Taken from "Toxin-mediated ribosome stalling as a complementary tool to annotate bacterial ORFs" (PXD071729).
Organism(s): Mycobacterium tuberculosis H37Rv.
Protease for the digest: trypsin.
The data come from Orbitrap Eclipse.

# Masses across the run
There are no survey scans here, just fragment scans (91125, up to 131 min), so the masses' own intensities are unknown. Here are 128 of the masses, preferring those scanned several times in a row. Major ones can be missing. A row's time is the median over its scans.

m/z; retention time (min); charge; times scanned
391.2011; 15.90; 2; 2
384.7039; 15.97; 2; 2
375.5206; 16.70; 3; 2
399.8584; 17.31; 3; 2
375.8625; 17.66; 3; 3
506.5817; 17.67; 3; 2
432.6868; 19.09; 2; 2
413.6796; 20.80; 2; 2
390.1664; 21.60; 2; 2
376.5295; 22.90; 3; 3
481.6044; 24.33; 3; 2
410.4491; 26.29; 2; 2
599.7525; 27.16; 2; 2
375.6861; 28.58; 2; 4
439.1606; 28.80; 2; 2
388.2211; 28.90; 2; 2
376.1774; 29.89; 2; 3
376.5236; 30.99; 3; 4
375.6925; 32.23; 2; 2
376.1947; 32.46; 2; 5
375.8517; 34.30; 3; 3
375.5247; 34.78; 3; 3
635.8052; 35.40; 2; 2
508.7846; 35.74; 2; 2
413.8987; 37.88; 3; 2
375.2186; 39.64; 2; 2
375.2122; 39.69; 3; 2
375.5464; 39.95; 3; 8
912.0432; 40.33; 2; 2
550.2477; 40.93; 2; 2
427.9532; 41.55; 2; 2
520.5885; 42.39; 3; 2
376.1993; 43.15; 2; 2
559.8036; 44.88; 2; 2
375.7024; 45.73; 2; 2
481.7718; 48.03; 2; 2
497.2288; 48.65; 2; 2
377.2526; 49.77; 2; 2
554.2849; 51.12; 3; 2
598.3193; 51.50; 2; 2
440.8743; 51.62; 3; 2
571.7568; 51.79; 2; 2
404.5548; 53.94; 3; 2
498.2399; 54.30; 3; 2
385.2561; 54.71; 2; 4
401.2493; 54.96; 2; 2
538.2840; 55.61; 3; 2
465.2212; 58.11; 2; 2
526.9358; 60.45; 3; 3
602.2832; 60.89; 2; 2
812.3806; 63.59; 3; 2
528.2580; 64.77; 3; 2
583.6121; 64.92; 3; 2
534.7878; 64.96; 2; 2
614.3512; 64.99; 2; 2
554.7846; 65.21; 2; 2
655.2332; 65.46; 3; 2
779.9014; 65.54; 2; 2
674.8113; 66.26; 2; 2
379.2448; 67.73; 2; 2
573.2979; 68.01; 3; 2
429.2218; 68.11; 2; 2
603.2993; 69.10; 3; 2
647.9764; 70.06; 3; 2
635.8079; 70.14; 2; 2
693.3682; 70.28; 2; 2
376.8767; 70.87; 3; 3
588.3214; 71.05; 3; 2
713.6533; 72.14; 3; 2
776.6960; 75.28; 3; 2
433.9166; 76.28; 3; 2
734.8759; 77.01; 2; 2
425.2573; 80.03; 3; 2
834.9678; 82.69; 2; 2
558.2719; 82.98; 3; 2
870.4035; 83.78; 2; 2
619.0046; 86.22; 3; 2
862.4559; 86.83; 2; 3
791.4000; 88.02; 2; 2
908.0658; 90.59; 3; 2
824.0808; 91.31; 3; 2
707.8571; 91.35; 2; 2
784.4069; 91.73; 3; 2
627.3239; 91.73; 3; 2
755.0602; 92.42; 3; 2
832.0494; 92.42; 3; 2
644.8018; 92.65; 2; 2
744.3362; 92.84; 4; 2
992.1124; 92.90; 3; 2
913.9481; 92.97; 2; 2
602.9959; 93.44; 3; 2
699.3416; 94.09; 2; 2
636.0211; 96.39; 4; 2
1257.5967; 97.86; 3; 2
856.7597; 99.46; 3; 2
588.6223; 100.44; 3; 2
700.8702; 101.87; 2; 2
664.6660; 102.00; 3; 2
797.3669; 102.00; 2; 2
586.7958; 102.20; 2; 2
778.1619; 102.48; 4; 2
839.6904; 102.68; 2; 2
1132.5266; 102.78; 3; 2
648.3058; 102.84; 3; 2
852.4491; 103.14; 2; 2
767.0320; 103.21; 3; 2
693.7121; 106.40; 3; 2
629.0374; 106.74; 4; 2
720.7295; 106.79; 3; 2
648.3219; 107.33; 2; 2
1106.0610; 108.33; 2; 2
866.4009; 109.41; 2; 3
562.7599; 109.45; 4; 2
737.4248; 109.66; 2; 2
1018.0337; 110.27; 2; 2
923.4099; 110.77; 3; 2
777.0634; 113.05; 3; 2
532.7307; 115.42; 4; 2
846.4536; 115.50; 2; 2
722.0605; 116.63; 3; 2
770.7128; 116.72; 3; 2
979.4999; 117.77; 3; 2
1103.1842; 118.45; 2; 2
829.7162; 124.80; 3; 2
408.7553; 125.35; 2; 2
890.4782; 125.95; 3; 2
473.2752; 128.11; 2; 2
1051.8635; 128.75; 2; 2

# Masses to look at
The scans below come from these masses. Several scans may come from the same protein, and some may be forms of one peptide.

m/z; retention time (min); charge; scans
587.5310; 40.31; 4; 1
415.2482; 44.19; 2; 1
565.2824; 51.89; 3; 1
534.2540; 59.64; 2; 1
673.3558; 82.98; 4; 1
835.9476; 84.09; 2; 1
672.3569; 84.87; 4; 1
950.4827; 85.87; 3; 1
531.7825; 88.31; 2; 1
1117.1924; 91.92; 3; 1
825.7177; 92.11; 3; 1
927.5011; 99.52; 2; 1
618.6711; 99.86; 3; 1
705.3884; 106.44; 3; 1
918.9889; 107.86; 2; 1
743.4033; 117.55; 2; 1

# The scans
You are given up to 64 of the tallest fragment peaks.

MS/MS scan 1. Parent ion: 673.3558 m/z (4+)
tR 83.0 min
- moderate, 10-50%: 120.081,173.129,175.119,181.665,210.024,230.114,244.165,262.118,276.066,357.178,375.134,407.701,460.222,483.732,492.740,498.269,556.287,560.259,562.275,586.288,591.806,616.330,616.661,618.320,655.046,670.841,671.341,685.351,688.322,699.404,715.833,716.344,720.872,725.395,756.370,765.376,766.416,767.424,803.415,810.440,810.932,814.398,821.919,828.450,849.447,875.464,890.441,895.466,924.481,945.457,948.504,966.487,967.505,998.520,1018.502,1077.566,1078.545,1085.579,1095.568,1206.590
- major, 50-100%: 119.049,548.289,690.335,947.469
Marked peaks: none
ID: unidentified

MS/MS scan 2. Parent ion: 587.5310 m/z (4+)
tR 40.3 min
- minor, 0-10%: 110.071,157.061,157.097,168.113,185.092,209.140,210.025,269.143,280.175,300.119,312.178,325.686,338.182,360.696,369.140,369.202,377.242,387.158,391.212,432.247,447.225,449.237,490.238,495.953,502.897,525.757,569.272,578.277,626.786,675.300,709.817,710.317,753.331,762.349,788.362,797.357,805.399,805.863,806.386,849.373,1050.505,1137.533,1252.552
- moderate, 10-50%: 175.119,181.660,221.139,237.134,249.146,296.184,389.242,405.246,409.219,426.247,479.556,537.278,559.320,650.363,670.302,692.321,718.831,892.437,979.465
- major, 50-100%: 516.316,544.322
Marked peaks: 537.278 [b(5)] | 718.831 [y(13)++] | 237.134 [b(2)] | 979.465 [y(8)] | 650.363 [b(6)] | 409.219 [b(4)] | 670.302 [y(12)++] | 479.556 [y(13)+++] | 175.119 [y(1)] | 892.437 [y(7)] | 692.321 [y(5)] | 312.178 [y(2)] | 209.140 [a(2)] | 110.071 [immonium H] | 1137.533 [y(10)] | 300.119 [PSD internal] | 762.349 [y(14)++] | 449.237 [y(3)] | 753.331 [y(14)-H2O++] | 675.300 [y(5)-NH3] | 569.272 [y(10)++] | 490.238 [y(8)++] | 710.317 [y(13)-NH3++] | 185.092 [SP internal] | 1050.505 [y(9)] | 849.373 [y(16)++] | 269.143 [b(5)++] | 805.399 [y(6)] | 1252.552 [y(11)] | 369.202 [b(7)++] | 157.097 [SP-CO internal] | 626.786 [y(11)++] | 338.182 [b(3)] | 805.863 [y(15)++] | 325.686 [b(6)++] | 391.212 [b(4)-H2O] | 447.225 [b(9)-H2O++] | 797.357 [y(15)-NH3++] | 578.277 [y(4)] | 709.817 [y(13)-H2O++] | 525.757 [y(9)++]
ID: HVTAQLSSSPSDSASSLNEHHR [confident, 99%]
Protein: Phenolphthiocerol/phthiocerol polyketide synthase subunit A (ppsA, P9WQE7)

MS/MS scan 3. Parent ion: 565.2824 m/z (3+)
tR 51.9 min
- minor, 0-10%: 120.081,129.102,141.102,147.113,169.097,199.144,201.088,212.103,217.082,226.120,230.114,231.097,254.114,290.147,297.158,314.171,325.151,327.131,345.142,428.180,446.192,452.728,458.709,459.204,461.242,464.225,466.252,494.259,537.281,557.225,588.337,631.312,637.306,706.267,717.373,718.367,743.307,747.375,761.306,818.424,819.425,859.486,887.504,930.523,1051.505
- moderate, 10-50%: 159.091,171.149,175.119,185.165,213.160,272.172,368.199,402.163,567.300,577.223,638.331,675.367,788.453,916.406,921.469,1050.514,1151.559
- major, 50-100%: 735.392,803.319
Marked peaks: 735.392 [y(7)] | 171.149 [a(2)] | 921.469 [y(8)] | 159.091 [immonium W] | 638.331 [y(6)] | 567.300 [y(5)] | 272.172 [y(2)] | 368.199 [y(7)++] | 1050.514 [y(9)] | 1151.559 [y(10)] | 175.119 [y(1)] | 466.252 [y(4)] | 199.144 [b(2)] | 718.367 [y(7)-NH3] | 464.225 [PATGH internal] | 230.114 [TQ internal] | 314.171 [b(3)] | 452.728 [y(8)-NH3++] | 217.082 [DT internal] | 327.131 [DTQ-H2O internal] | 631.312 [y(11)-H2O++] | 717.373 [y(7)-H2O] | 461.242 [y(8)++] | 141.102 [PA-CO internal] | 231.097 [TE internal] | 169.097 [PA internal] | 212.103 [TQ-H2O internal] | 345.142 [DTQ internal]
ID: VVDTQTEWPATGHPR [confident, 99%]
Protein: Phenolphthiocerol/phthiocerol polyketide synthase subunit A (ppsA, P9WQE7)
Another precursor seems to contribute: EAAALSGDVAVK [z=2] - 147.113 [y(1)] | 201.088 [b(2)] | 588.337 [y(6)] | 675.367 [y(7)] | 788.453 [y(8)] | 859.486 [y(9)] | 930.523 [y(10)]

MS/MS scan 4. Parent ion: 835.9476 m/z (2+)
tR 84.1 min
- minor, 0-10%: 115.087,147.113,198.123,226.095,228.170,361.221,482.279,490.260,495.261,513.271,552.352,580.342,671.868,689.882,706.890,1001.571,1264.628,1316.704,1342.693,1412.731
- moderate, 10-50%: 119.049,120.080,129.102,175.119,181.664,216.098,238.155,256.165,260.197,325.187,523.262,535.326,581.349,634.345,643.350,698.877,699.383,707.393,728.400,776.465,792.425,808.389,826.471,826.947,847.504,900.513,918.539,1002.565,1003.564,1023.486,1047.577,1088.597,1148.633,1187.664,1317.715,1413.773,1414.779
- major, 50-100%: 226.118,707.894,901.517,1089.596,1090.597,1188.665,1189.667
Marked peaks: 901.517 [y(10)-NH3] | 1148.633 [y(12)] | 826.947 [precursor-H2O++] | 1047.577 [y(11)] | 1023.486 [b(11)] | 120.080 [immonium F] | 216.098 [b(2)] | 523.262 [b(5)] | 643.350 [y(13)++] | 847.504 [y(9)] | 918.539 [y(10)] | 260.197 [y(2)] | 634.345 [y(13)-H2O++] | 728.400 [y(15)++] | 535.326 [y(5)] | 129.102 [y(1)-H2O] | 776.465 [y(8)] | 147.113 [y(1)] | 1264.628 [b(14)]
ID: TNLGHTEAAAGIAGFIK [confident, 99%]
Protein: Phenolphthiocerol/phthiocerol polyketide synthase subunit A (ppsA, P9WQE7)

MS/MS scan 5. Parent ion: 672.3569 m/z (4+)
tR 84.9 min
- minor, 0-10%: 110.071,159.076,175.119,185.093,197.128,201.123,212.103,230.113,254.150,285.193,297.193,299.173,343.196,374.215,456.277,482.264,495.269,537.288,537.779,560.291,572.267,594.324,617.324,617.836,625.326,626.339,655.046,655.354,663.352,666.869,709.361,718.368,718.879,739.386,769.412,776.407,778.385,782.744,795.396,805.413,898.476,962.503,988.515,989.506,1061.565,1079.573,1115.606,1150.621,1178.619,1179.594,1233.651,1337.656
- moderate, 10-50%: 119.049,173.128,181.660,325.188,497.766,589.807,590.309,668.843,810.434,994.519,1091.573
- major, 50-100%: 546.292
Marked peaks: 546.292 [y(9)++] | 668.843 [y(12)++] | 1091.573 [y(9)] | 994.519 [y(8)] | 590.309 [y(10)++ isotope] | 589.807 [y(10)++] | 497.766 [y(8)++] | 173.128 [TV-CO internal] | 810.434 [y(6)] | 325.188 [b(4)-H2O] | 1178.619 [y(10)] | 560.291 [y(4)] | 201.123 [TV internal] | 230.113 [b(3)] | 175.119 [y(1)] | 212.103 [b(3)-H2O] | 1150.621 [b(12)] | 617.324 [b(13)-H2O++] | 1079.573 [b(11)] | 625.326 [y(11)++] | 1233.651 [b(13)-H2O] | 718.368 [y(13)++] | 626.339 [b(13)++] | 1061.565 [b(11)-H2O] | 159.076 [GT internal] | 185.093 [SP internal] | 962.503 [b(10)-H2O] | 666.869 [b(14)-H2O++] | 537.288 [y(9)-H2O++] | 374.215 [y(3)] | 617.836 [b(13)-NH3++] | 110.071 [immonium H] | 343.196 [b(4)] | 537.779 [y(9)-NH3++] | 456.277 [b(5)] | 299.173 [LGQ internal] | 709.361 [y(13)-H2O++]
ID: AGTLLGQHTTVATVSASPPSHLWQAR [confident, 99%]
Protein: Phenolphthiocerol/phthiocerol polyketide synthase subunit A (ppsA, P9WQE7)

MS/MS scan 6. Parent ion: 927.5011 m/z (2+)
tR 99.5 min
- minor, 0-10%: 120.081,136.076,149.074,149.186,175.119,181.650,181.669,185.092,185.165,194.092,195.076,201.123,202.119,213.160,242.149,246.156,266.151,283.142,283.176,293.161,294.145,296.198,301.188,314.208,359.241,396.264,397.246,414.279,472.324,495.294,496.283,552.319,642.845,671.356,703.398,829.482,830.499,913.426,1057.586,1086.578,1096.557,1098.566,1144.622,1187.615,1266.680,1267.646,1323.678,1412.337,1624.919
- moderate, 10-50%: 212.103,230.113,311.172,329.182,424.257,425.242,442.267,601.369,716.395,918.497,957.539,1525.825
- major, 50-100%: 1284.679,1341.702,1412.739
Marked peaks: 1341.702 [y(12)] | 1412.739 [y(13)] | 1284.679 [y(11)] | 311.172 [b(3)-H2O] | 230.113 [b(2)] | 329.182 [b(3)] | 918.497 [precursor-H2O++] | 601.369 [y(5)] | 212.103 [b(2)-H2O] | 957.539 [y(8)] | 1525.825 [y(14)] | 425.242 [b(4)-NH3] | 716.395 [y(6)] | 424.257 [b(4)-H2O] | 442.267 [b(4)] | 642.845 [y(11)++] | 1086.578 [y(9)] | 495.294 [b(5)-H2O] | 829.482 [y(7)] | 175.119 [y(1)] | 246.156 [y(2)] | 472.324 [y(4)] | 359.241 [y(3)] | 185.165 [VI-CO internal] | 1187.615 [y(10)] | 671.356 [y(12)++] | 301.188 [a(3)] | 496.283 [b(5)-NH3] | 201.123 [TV internal] | 1267.646 [y(11)-NH3] | 314.208 [TVI internal] | 202.119 [a(2)] | 552.319 [b(6)-H2O] | 213.160 [VI internal] | 242.149 [QI internal] | 296.198 [TVI-H2O internal] | 1266.680 [y(11)-H2O]
ID: QTVIAGPTEQIDELIAR [confident, 99%]
Protein: Phenolphthiocerol/phthiocerol polyketide synthase subunit A (ppsA, P9WQE7) (or a close relative)

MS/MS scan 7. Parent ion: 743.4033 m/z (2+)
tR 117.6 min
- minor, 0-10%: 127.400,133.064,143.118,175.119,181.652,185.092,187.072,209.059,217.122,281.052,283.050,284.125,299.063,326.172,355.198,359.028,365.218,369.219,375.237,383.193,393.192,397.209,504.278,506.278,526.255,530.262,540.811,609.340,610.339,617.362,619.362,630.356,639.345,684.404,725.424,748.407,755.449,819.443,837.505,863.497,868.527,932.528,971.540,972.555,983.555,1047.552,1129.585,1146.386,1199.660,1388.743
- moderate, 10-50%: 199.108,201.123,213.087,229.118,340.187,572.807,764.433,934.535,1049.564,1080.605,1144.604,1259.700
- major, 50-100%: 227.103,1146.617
Marked peaks: 1144.604 [y(10)] | 1080.605 [y(10)-CH4SO] | 201.123 [a(2)] | 229.118 [b(2)] | 572.807 [y(10)++] | 506.278 [y(4)] | 932.528 [y(8)] | 748.407 [y(6)] | 819.443 [y(7)] | 326.172 [IPD internal] | 175.119 [y(1)] | 619.362 [y(5)] | 1047.552 [y(9)] | 868.527 [y(8)-CH4SO] | 540.811 [y(10)-CH4SO++] | 983.555 [y(9)-CH4SO] | 397.209 [PDLA internal] | 393.192 [y(3)] | 526.255 [PDLAE internal] | 684.404 [y(6)-CH4SO]
ID: DLIPDLAELLAM(ox)R [confident, 99%]
Protein: Phenolphthiocerol/phthiocerol polyketide synthase subunit A (ppsA, P9WQE7)

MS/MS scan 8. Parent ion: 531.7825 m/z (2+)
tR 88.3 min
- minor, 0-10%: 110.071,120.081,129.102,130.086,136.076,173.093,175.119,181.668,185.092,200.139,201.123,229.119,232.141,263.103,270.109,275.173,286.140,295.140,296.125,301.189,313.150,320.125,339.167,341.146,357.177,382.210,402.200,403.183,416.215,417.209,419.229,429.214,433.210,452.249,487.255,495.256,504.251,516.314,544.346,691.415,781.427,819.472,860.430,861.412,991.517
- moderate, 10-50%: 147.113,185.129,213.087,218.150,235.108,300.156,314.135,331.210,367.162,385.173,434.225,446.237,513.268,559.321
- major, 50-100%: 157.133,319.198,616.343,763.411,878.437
Marked peaks: 878.437 [y(8)] | 616.343 [y(6)] | 157.133 [a(2)] | 763.411 [y(7)] | 300.156 [b(3)] | 331.210 [y(3)] | 185.129 [b(2)] | 446.237 [y(4)] | 235.108 [DF-CO internal] | 559.321 [y(5)] | 120.081 [immonium F] | 229.119 [LD internal] | 175.119 [y(1)] | 232.141 [y(2)] | 320.125 [DFG internal] | 860.430 [y(8)-H2O] | 861.412 [y(8)-NH3] | 263.103 [DF internal] | 433.210 [LDFG internal] | 382.210 [y(7)++] | 201.123 [LD-CO internal] | 286.140 [GLD internal] | 504.251 [b(5)] | 487.255 [y(9)-H2O++] | 991.517 [y(9)] | 429.214 [b(4)-H2O]
ID: ALDFGLDVGR [confident, 99%]
Protein: Phenolphthiocerol/phthiocerol polyketide synthase subunit A (ppsA, P9WQE7)

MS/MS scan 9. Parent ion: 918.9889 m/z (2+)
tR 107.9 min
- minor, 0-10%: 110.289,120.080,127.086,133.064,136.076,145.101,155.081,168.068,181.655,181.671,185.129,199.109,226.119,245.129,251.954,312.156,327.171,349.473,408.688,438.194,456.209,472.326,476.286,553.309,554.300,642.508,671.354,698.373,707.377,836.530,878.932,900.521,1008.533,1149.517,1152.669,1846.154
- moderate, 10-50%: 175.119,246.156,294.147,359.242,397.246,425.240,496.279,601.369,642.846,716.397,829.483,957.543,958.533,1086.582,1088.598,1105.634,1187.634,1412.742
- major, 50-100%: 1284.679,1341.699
Against scan 6, the neutral mass is about 17.02 Da lighter. Shared peaks include that scan's y(8), y(9), y(10), y(11), y(11)++, y(12), y(12)++ and y(13). Shifted by that mass: that scan's b(3) to 312.156, b(4) to 425.240.
Marked peaks: 1341.699 [y(12)] | 1284.679 [y(11)] | 425.240 [b(4)] | 397.246 [a(4)] | 716.397 [y(6)] | 642.846 [y(11)++] | 1412.742 [y(13)] | 957.543 [y(8)] | 829.483 [y(7)] | 1086.582 [y(9)] | 601.369 [y(5)] | 496.279 [b(5)] | 1187.634 [y(10)] | 246.156 [y(2)] | 294.147 [b(3)-H2O] | 175.119 [y(1)] | 359.242 [y(3)] | 226.119 [AGP internal] | 671.354 [y(12)++] | 312.156 [b(3)] | 472.326 [y(4)] | 456.209 [PTEQ internal] | 185.129 [IA internal] | 155.081 [GP internal] | 199.109 [PT internal] | 127.086 [GP-CO internal]
ID: (pyro)-QTVIAGPTEQIDELIAR [confident, 99%]
Protein: Phenolphthiocerol/phthiocerol polyketide synthase subunit A (ppsA, P9WQE7) (or a close relative)

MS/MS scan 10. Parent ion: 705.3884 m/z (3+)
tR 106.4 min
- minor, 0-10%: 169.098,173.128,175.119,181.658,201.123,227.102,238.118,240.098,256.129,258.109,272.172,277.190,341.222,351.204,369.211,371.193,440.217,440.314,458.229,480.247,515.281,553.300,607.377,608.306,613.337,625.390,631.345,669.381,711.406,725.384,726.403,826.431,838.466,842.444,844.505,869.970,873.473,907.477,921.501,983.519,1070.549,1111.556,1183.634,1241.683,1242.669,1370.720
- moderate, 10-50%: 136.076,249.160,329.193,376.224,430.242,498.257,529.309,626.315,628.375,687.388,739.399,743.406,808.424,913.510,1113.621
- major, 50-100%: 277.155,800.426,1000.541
Marked peaks: 800.426 [y(8)] | 277.155 [b(2)] | 1000.541 [y(10)] | 249.160 [a(2)] | 529.309 [y(5)] | 913.510 [y(9)] | 628.375 [y(6)] | 430.242 [y(4)] | 743.406 [y(7)] | 626.315 [PASIEQ internal] | 329.193 [y(3)] | 498.257 [PASIE internal] | 1113.621 [y(11)] | 136.076 [immonium Y] | 376.224 [b(3)] | 173.128 [SI-CO internal] | 256.129 [PAS internal] | 869.970 [y(17)++] | 1183.634 [b(11)-H2O] | 1241.683 [y(12)] | 1370.720 [y(13)] | 201.123 [SI internal] | 369.211 [PASI internal] | 272.172 [y(2)] | 240.098 [EQ-H2O internal] | 258.109 [EQ internal] | 371.193 [IEQ internal] | 873.473 [b(8)] | 238.118 [PAS-H2O internal] | 175.119 [y(1)] | 169.098 [PA internal] | 631.345 [b(6)] | 983.519 [b(9)-H2O] | 613.337 [b(6)-H2O]
ID: LYVPASIEQISLGDVVTGPR [confident, 99%]
Protein: Phenolphthiocerol/phthiocerol polyketide synthase subunit A (ppsA, P9WQE7)

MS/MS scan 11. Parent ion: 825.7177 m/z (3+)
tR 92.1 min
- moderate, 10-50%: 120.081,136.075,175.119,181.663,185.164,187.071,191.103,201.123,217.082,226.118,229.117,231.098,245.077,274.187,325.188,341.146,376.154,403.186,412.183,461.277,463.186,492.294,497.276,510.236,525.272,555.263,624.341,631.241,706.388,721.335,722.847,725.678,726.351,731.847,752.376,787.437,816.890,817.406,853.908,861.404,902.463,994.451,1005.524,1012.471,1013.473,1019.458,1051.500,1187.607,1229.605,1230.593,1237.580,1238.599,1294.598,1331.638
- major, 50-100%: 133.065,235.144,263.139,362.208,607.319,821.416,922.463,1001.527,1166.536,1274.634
Marked peaks: 922.463 [y(8)] | 263.139 [b(2)] | 821.416 [y(7)] | 1166.536 [y(10)] | 607.319 [y(5)] | 235.144 [a(2)] | 362.208 [b(3)] | 706.388 [y(6)] | 492.294 [y(4)] | 525.272 [b(4)] | 1294.598 [y(12)] | 1051.500 [y(9)] | 136.075 [immonium Y] | 1013.473 [b(9) isotope] | 1012.471 [b(9)] | 731.847 [y(14)++] | 245.077 [DE internal] | 175.119 [y(1)] | 412.183 [PAGAD internal] | 226.118 [PAG internal] | 497.276 [a(4)] | 624.341 [b(5)] | 341.146 [DPAG internal] | 120.081 [immonium F] | 231.098 [ET internal] | 1237.580 [b(12)] | 274.187 [y(2)] | 994.451 [b(9)-H2O] | 217.082 [TD internal] | 187.071 [AD internal] | 722.847 [y(14)-H2O++] | 461.277 [VVYV internal]
ID: YVVYVADSDPAGADETDVDFAVR selected as M+1 [confident, 99%]
Protein: Phenolphthiocerol/phthiocerol polyketide synthase subunit A (ppsA, P9WQE7)

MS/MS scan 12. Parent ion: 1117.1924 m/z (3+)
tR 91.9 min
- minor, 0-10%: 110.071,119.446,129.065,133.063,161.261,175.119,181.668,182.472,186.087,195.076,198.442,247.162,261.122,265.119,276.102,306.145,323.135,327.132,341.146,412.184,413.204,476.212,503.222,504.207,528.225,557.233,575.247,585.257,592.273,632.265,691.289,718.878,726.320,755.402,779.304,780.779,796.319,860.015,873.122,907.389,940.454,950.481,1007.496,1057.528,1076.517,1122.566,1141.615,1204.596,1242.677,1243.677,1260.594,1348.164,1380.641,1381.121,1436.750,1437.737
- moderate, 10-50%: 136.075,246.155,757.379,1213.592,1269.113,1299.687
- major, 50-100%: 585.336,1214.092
Marked peaks: 585.336 [y(5)] | 1214.092 [y(23)++ isotope] | 136.075 [immonium Y] | 1213.592 [y(23)++] | 1299.687 [y(13)] | 246.155 [y(2)] | 757.379 [y(7)] | 1269.113 [y(24)-NH3++] | 175.119 [y(1)] | 718.878 [y(14)++] | 1436.750 [y(14)] | 575.247 [b(6)-NH3] | 306.145 [b(3)] | 1141.615 [y(11)] | 1007.496 [y(19)++] | 592.273 [b(6)] | 1243.677 [y(12) isotope] | 276.102 [M(ox)Q internal] | 1204.596 [y(23)-H2O++] | 413.204 [PSEV internal] | 779.304 [b(8)-NH3] | 265.119 [YT internal] | 1242.677 [y(12)] | 796.319 [b(8)] | 632.265 [b(7)-NH3] | 691.289 [PSEVDY internal] | 503.222 [b(5)-H2O] | 504.207 [b(5)-NH3] | 186.087 [NA internal] | 110.071 [immonium H] | 129.065 [AG internal]
ID: AAYTNAGM(ox)QPSEVDYVEAHGTGTLLGDPIEAR [fairly confident, 90%]
Protein: Phenolphthiocerol/phthiocerol polyketide synthase subunit A (ppsA, P9WQE7)

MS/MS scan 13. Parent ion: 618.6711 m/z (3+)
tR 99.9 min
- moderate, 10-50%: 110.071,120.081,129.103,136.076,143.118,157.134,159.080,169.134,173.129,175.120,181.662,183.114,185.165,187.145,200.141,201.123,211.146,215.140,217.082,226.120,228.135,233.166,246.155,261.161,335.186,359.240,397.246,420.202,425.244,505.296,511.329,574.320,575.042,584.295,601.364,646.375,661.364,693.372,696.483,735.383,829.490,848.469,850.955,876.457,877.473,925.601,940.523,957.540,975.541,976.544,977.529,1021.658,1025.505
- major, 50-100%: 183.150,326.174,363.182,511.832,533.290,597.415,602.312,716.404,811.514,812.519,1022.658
The same neutral mass as scan 6, in a different charge state and at about the same time. Recurring here: that scan's y(1), y(2), y(3), y(5), y(6), y(7) and y(8).
Marked peaks: 716.404 [y(6)] | 829.490 [y(7)] | 175.120 [y(1)] | 425.244 [b(4)-NH3] | 601.364 [y(5)] | 957.540 [y(8)] | 940.523 [y(8)-NH3] | 246.155 [y(2)] | 359.240 [y(3)]
ID: QTVIAGPTEQIDELIAR [fairly confident, 90%]
Protein: Phenolphthiocerol/phthiocerol polyketide synthase subunit A (ppsA, P9WQE7) (or a close relative)

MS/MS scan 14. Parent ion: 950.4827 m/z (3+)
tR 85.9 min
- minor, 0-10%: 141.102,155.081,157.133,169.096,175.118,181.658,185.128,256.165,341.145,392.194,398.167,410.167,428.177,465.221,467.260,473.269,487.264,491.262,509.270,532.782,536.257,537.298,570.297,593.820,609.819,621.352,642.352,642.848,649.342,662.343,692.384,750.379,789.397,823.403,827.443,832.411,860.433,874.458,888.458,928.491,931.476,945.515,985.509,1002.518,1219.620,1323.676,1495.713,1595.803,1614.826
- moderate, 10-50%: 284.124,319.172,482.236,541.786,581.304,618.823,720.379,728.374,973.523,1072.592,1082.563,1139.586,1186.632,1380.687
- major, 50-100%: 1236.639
Marked peaks: 1236.639 [y(12)] | 618.823 [y(12)++] | 1186.632 [b(13)] | 720.379 [b(8)] | 1072.592 [b(12)] | 728.374 [y(6)] | 973.523 [b(11)] | 1082.563 [y(10)] | 1139.586 [y(11)] | 482.236 [y(4)] | 541.786 [y(10)++] | 284.124 [PAD internal] | 1380.687 [y(14)] | 319.172 [y(3)] | 581.304 [y(5)] | 827.443 [y(7)] | 649.342 [b(7)] | 832.411 [y(17)++] | 341.145 [PADG internal] | 428.177 [PADGS internal] | 609.819 [y(12)-H2O++] | 928.491 [y(8)] | 985.509 [y(9)] | 1495.713 [y(15)] | 874.458 [b(10)] | 692.384 [a(8)] | 398.167 [NPAD internal] | 1323.676 [y(13)] | 593.820 [b(13)++] | 570.297 [y(11)++] | 823.403 [y(17)-H2O++] | 256.165 [b(3)] | 157.133 [a(2)] | 155.081 [PG internal] | 467.260 [PGVVN internal] | 487.264 [b(11)++] | 1219.620 [y(12)-NH3] | 169.096 [AP internal] | 185.128 [b(2)] | 532.782 [y(10)-H2O++] | 662.343 [y(13)++] | 509.270 [PGPGTV internal] | 642.848 [b(14)++ isotope] | 141.102 [AP-CO internal] | 1595.803 [b(18)-H2O] | 175.118 [y(1)] | 642.352 [b(14)++]
ID: ALAAGQHAPGVVNPADGSPGPGTVFVYSGR [confident, 99%]
Protein: Phenolphthiocerol/phthiocerol polyketide synthase subunit A (ppsA, P9WQE7)

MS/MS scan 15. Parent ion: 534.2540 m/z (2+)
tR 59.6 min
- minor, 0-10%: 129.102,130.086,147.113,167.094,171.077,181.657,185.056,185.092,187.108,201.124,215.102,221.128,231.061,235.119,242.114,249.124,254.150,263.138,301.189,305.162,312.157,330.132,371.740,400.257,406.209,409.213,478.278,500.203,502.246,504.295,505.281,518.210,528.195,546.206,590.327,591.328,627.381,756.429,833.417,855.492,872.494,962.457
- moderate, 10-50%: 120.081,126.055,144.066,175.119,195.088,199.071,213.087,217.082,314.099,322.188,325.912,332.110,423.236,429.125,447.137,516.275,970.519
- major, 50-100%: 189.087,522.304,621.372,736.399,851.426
Marked peaks: 522.304 [y(4)] | 851.426 [y(7)] | 189.087 [a(2)] | 736.399 [y(6)] | 621.372 [y(5)] | 423.236 [y(3)] | 199.071 [b(2)-H2O] | 175.119 [y(1)] | 217.082 [b(2)] | 447.137 [b(4)] | 314.099 [b(3)-H2O] | 332.110 [b(3)] | 120.081 [immonium F] | 322.188 [y(2)] | 429.125 [b(4)-H2O] | 305.162 [y(2)-NH3] | 833.417 [y(7)-H2O] | 187.108 [DV-CO internal] | 249.124 [TF internal] | 406.209 [y(3)-NH3] | 221.128 [TF-CO internal] | 330.132 [DDV internal] | 518.210 [a(5)] | 546.206 [b(5)] | 504.295 [y(4)-H2O] | 528.195 [b(5)-H2O] | 231.061 [DD internal] | 505.281 [y(4)-NH3] | 215.102 [DV internal] | 201.124 [VT internal]
ID: DTDDVVTFR [confident, 99%]
Protein: Phenolphthiocerol/phthiocerol polyketide synthase subunit A (ppsA, P9WQE7)

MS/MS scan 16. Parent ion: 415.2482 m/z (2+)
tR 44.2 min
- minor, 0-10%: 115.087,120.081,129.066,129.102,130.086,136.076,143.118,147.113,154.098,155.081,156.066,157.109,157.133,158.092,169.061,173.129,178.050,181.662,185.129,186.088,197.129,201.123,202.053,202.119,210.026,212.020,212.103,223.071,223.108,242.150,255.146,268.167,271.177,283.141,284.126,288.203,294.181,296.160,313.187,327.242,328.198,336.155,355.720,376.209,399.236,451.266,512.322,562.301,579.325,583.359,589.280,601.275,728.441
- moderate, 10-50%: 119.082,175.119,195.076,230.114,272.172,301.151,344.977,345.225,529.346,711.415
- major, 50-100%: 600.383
Marked peaks: 600.383 [y(6)] | 230.114 [b(2)] | 529.346 [y(5)] | 175.119 [y(1)] | 345.225 [y(3)] | 711.415 [y(7)-NH3] | 301.151 [b(3)] | 399.236 [y(4)-NH3] | 328.198 [y(3)-NH3] | 158.092 [y(1)-NH3] | 157.133 [AI-CO internal] | 313.187 [QAI internal] | 271.177 [y(2)-NH3] | 212.103 [b(2)-H2O] | 242.150 [IAG internal] | 185.129 [AI internal] | 728.441 [y(7)] | 583.359 [y(6)-NH3] | 202.119 [a(2)] | 283.141 [b(3)-H2O] | 512.322 [y(5)-NH3] | 288.203 [y(2)] | 129.066 [AG internal] | 284.126 [b(3)-NH3] | 157.109 [y(1)-H2O]
ID: TQAIAGLR [confident, 99%]
Protein: Phenolphthiocerol/phthiocerol polyketide synthase subunit A (ppsA, P9WQE7)

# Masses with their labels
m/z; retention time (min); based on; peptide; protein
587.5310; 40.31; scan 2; HVTAQLSSSPSDSASSLNEHHR; ppsA
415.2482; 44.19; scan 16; TQAIAGLR; ppsA
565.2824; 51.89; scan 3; VVDTQTEWPATGHPR; ppsA
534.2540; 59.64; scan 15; DTDDVVTFR; ppsA
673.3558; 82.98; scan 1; no label; -
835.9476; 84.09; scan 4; TNLGHTEAAAGIAGFIK; ppsA
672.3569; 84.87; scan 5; AGTLLGQHTTVATVSASPPSHLWQAR; ppsA
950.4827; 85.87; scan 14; ALAAGQHAPGVVNPADGSPGPGTVFVYSGR; ppsA
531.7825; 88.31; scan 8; ALDFGLDVGR; ppsA
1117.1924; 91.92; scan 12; AAYTNAGM(ox)QPSEVDYVEAHGTGTLLGDPIEAR; ppsA
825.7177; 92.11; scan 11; YVVYVADSDPAGADETDVDFAVR selected as M+1; ppsA
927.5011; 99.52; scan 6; QTVIAGPTEQIDELIAR; ppsA (or a close relative)
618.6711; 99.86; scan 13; QTVIAGPTEQIDELIAR; ppsA (or a close relative)
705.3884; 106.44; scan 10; LYVPASIEQISLGDVVTGPR; ppsA
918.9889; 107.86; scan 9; (pyro)-QTVIAGPTEQIDELIAR; ppsA (or a close relative)
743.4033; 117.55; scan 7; DLIPDLAELLAM(ox)R; ppsA

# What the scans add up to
- Scans 2, 3, 4, 5, 6, 7, 8, 9, 10, 11, 12, 13, 14, 15 and 16: 13 peptides of Phenolphthiocerol/phthiocerol polyketide synthase subunit A (ppsA, P9WQE7). These scans cover residues 390-421, 444-460, 492-506, 601-638, 788-804, 931-939, 990-1015, 1100-1121, 1133-1145, 1202-1221, 1260-1269 and 1349-1371 of its 1876 residues. 1 of the peptides could also come from a close relative.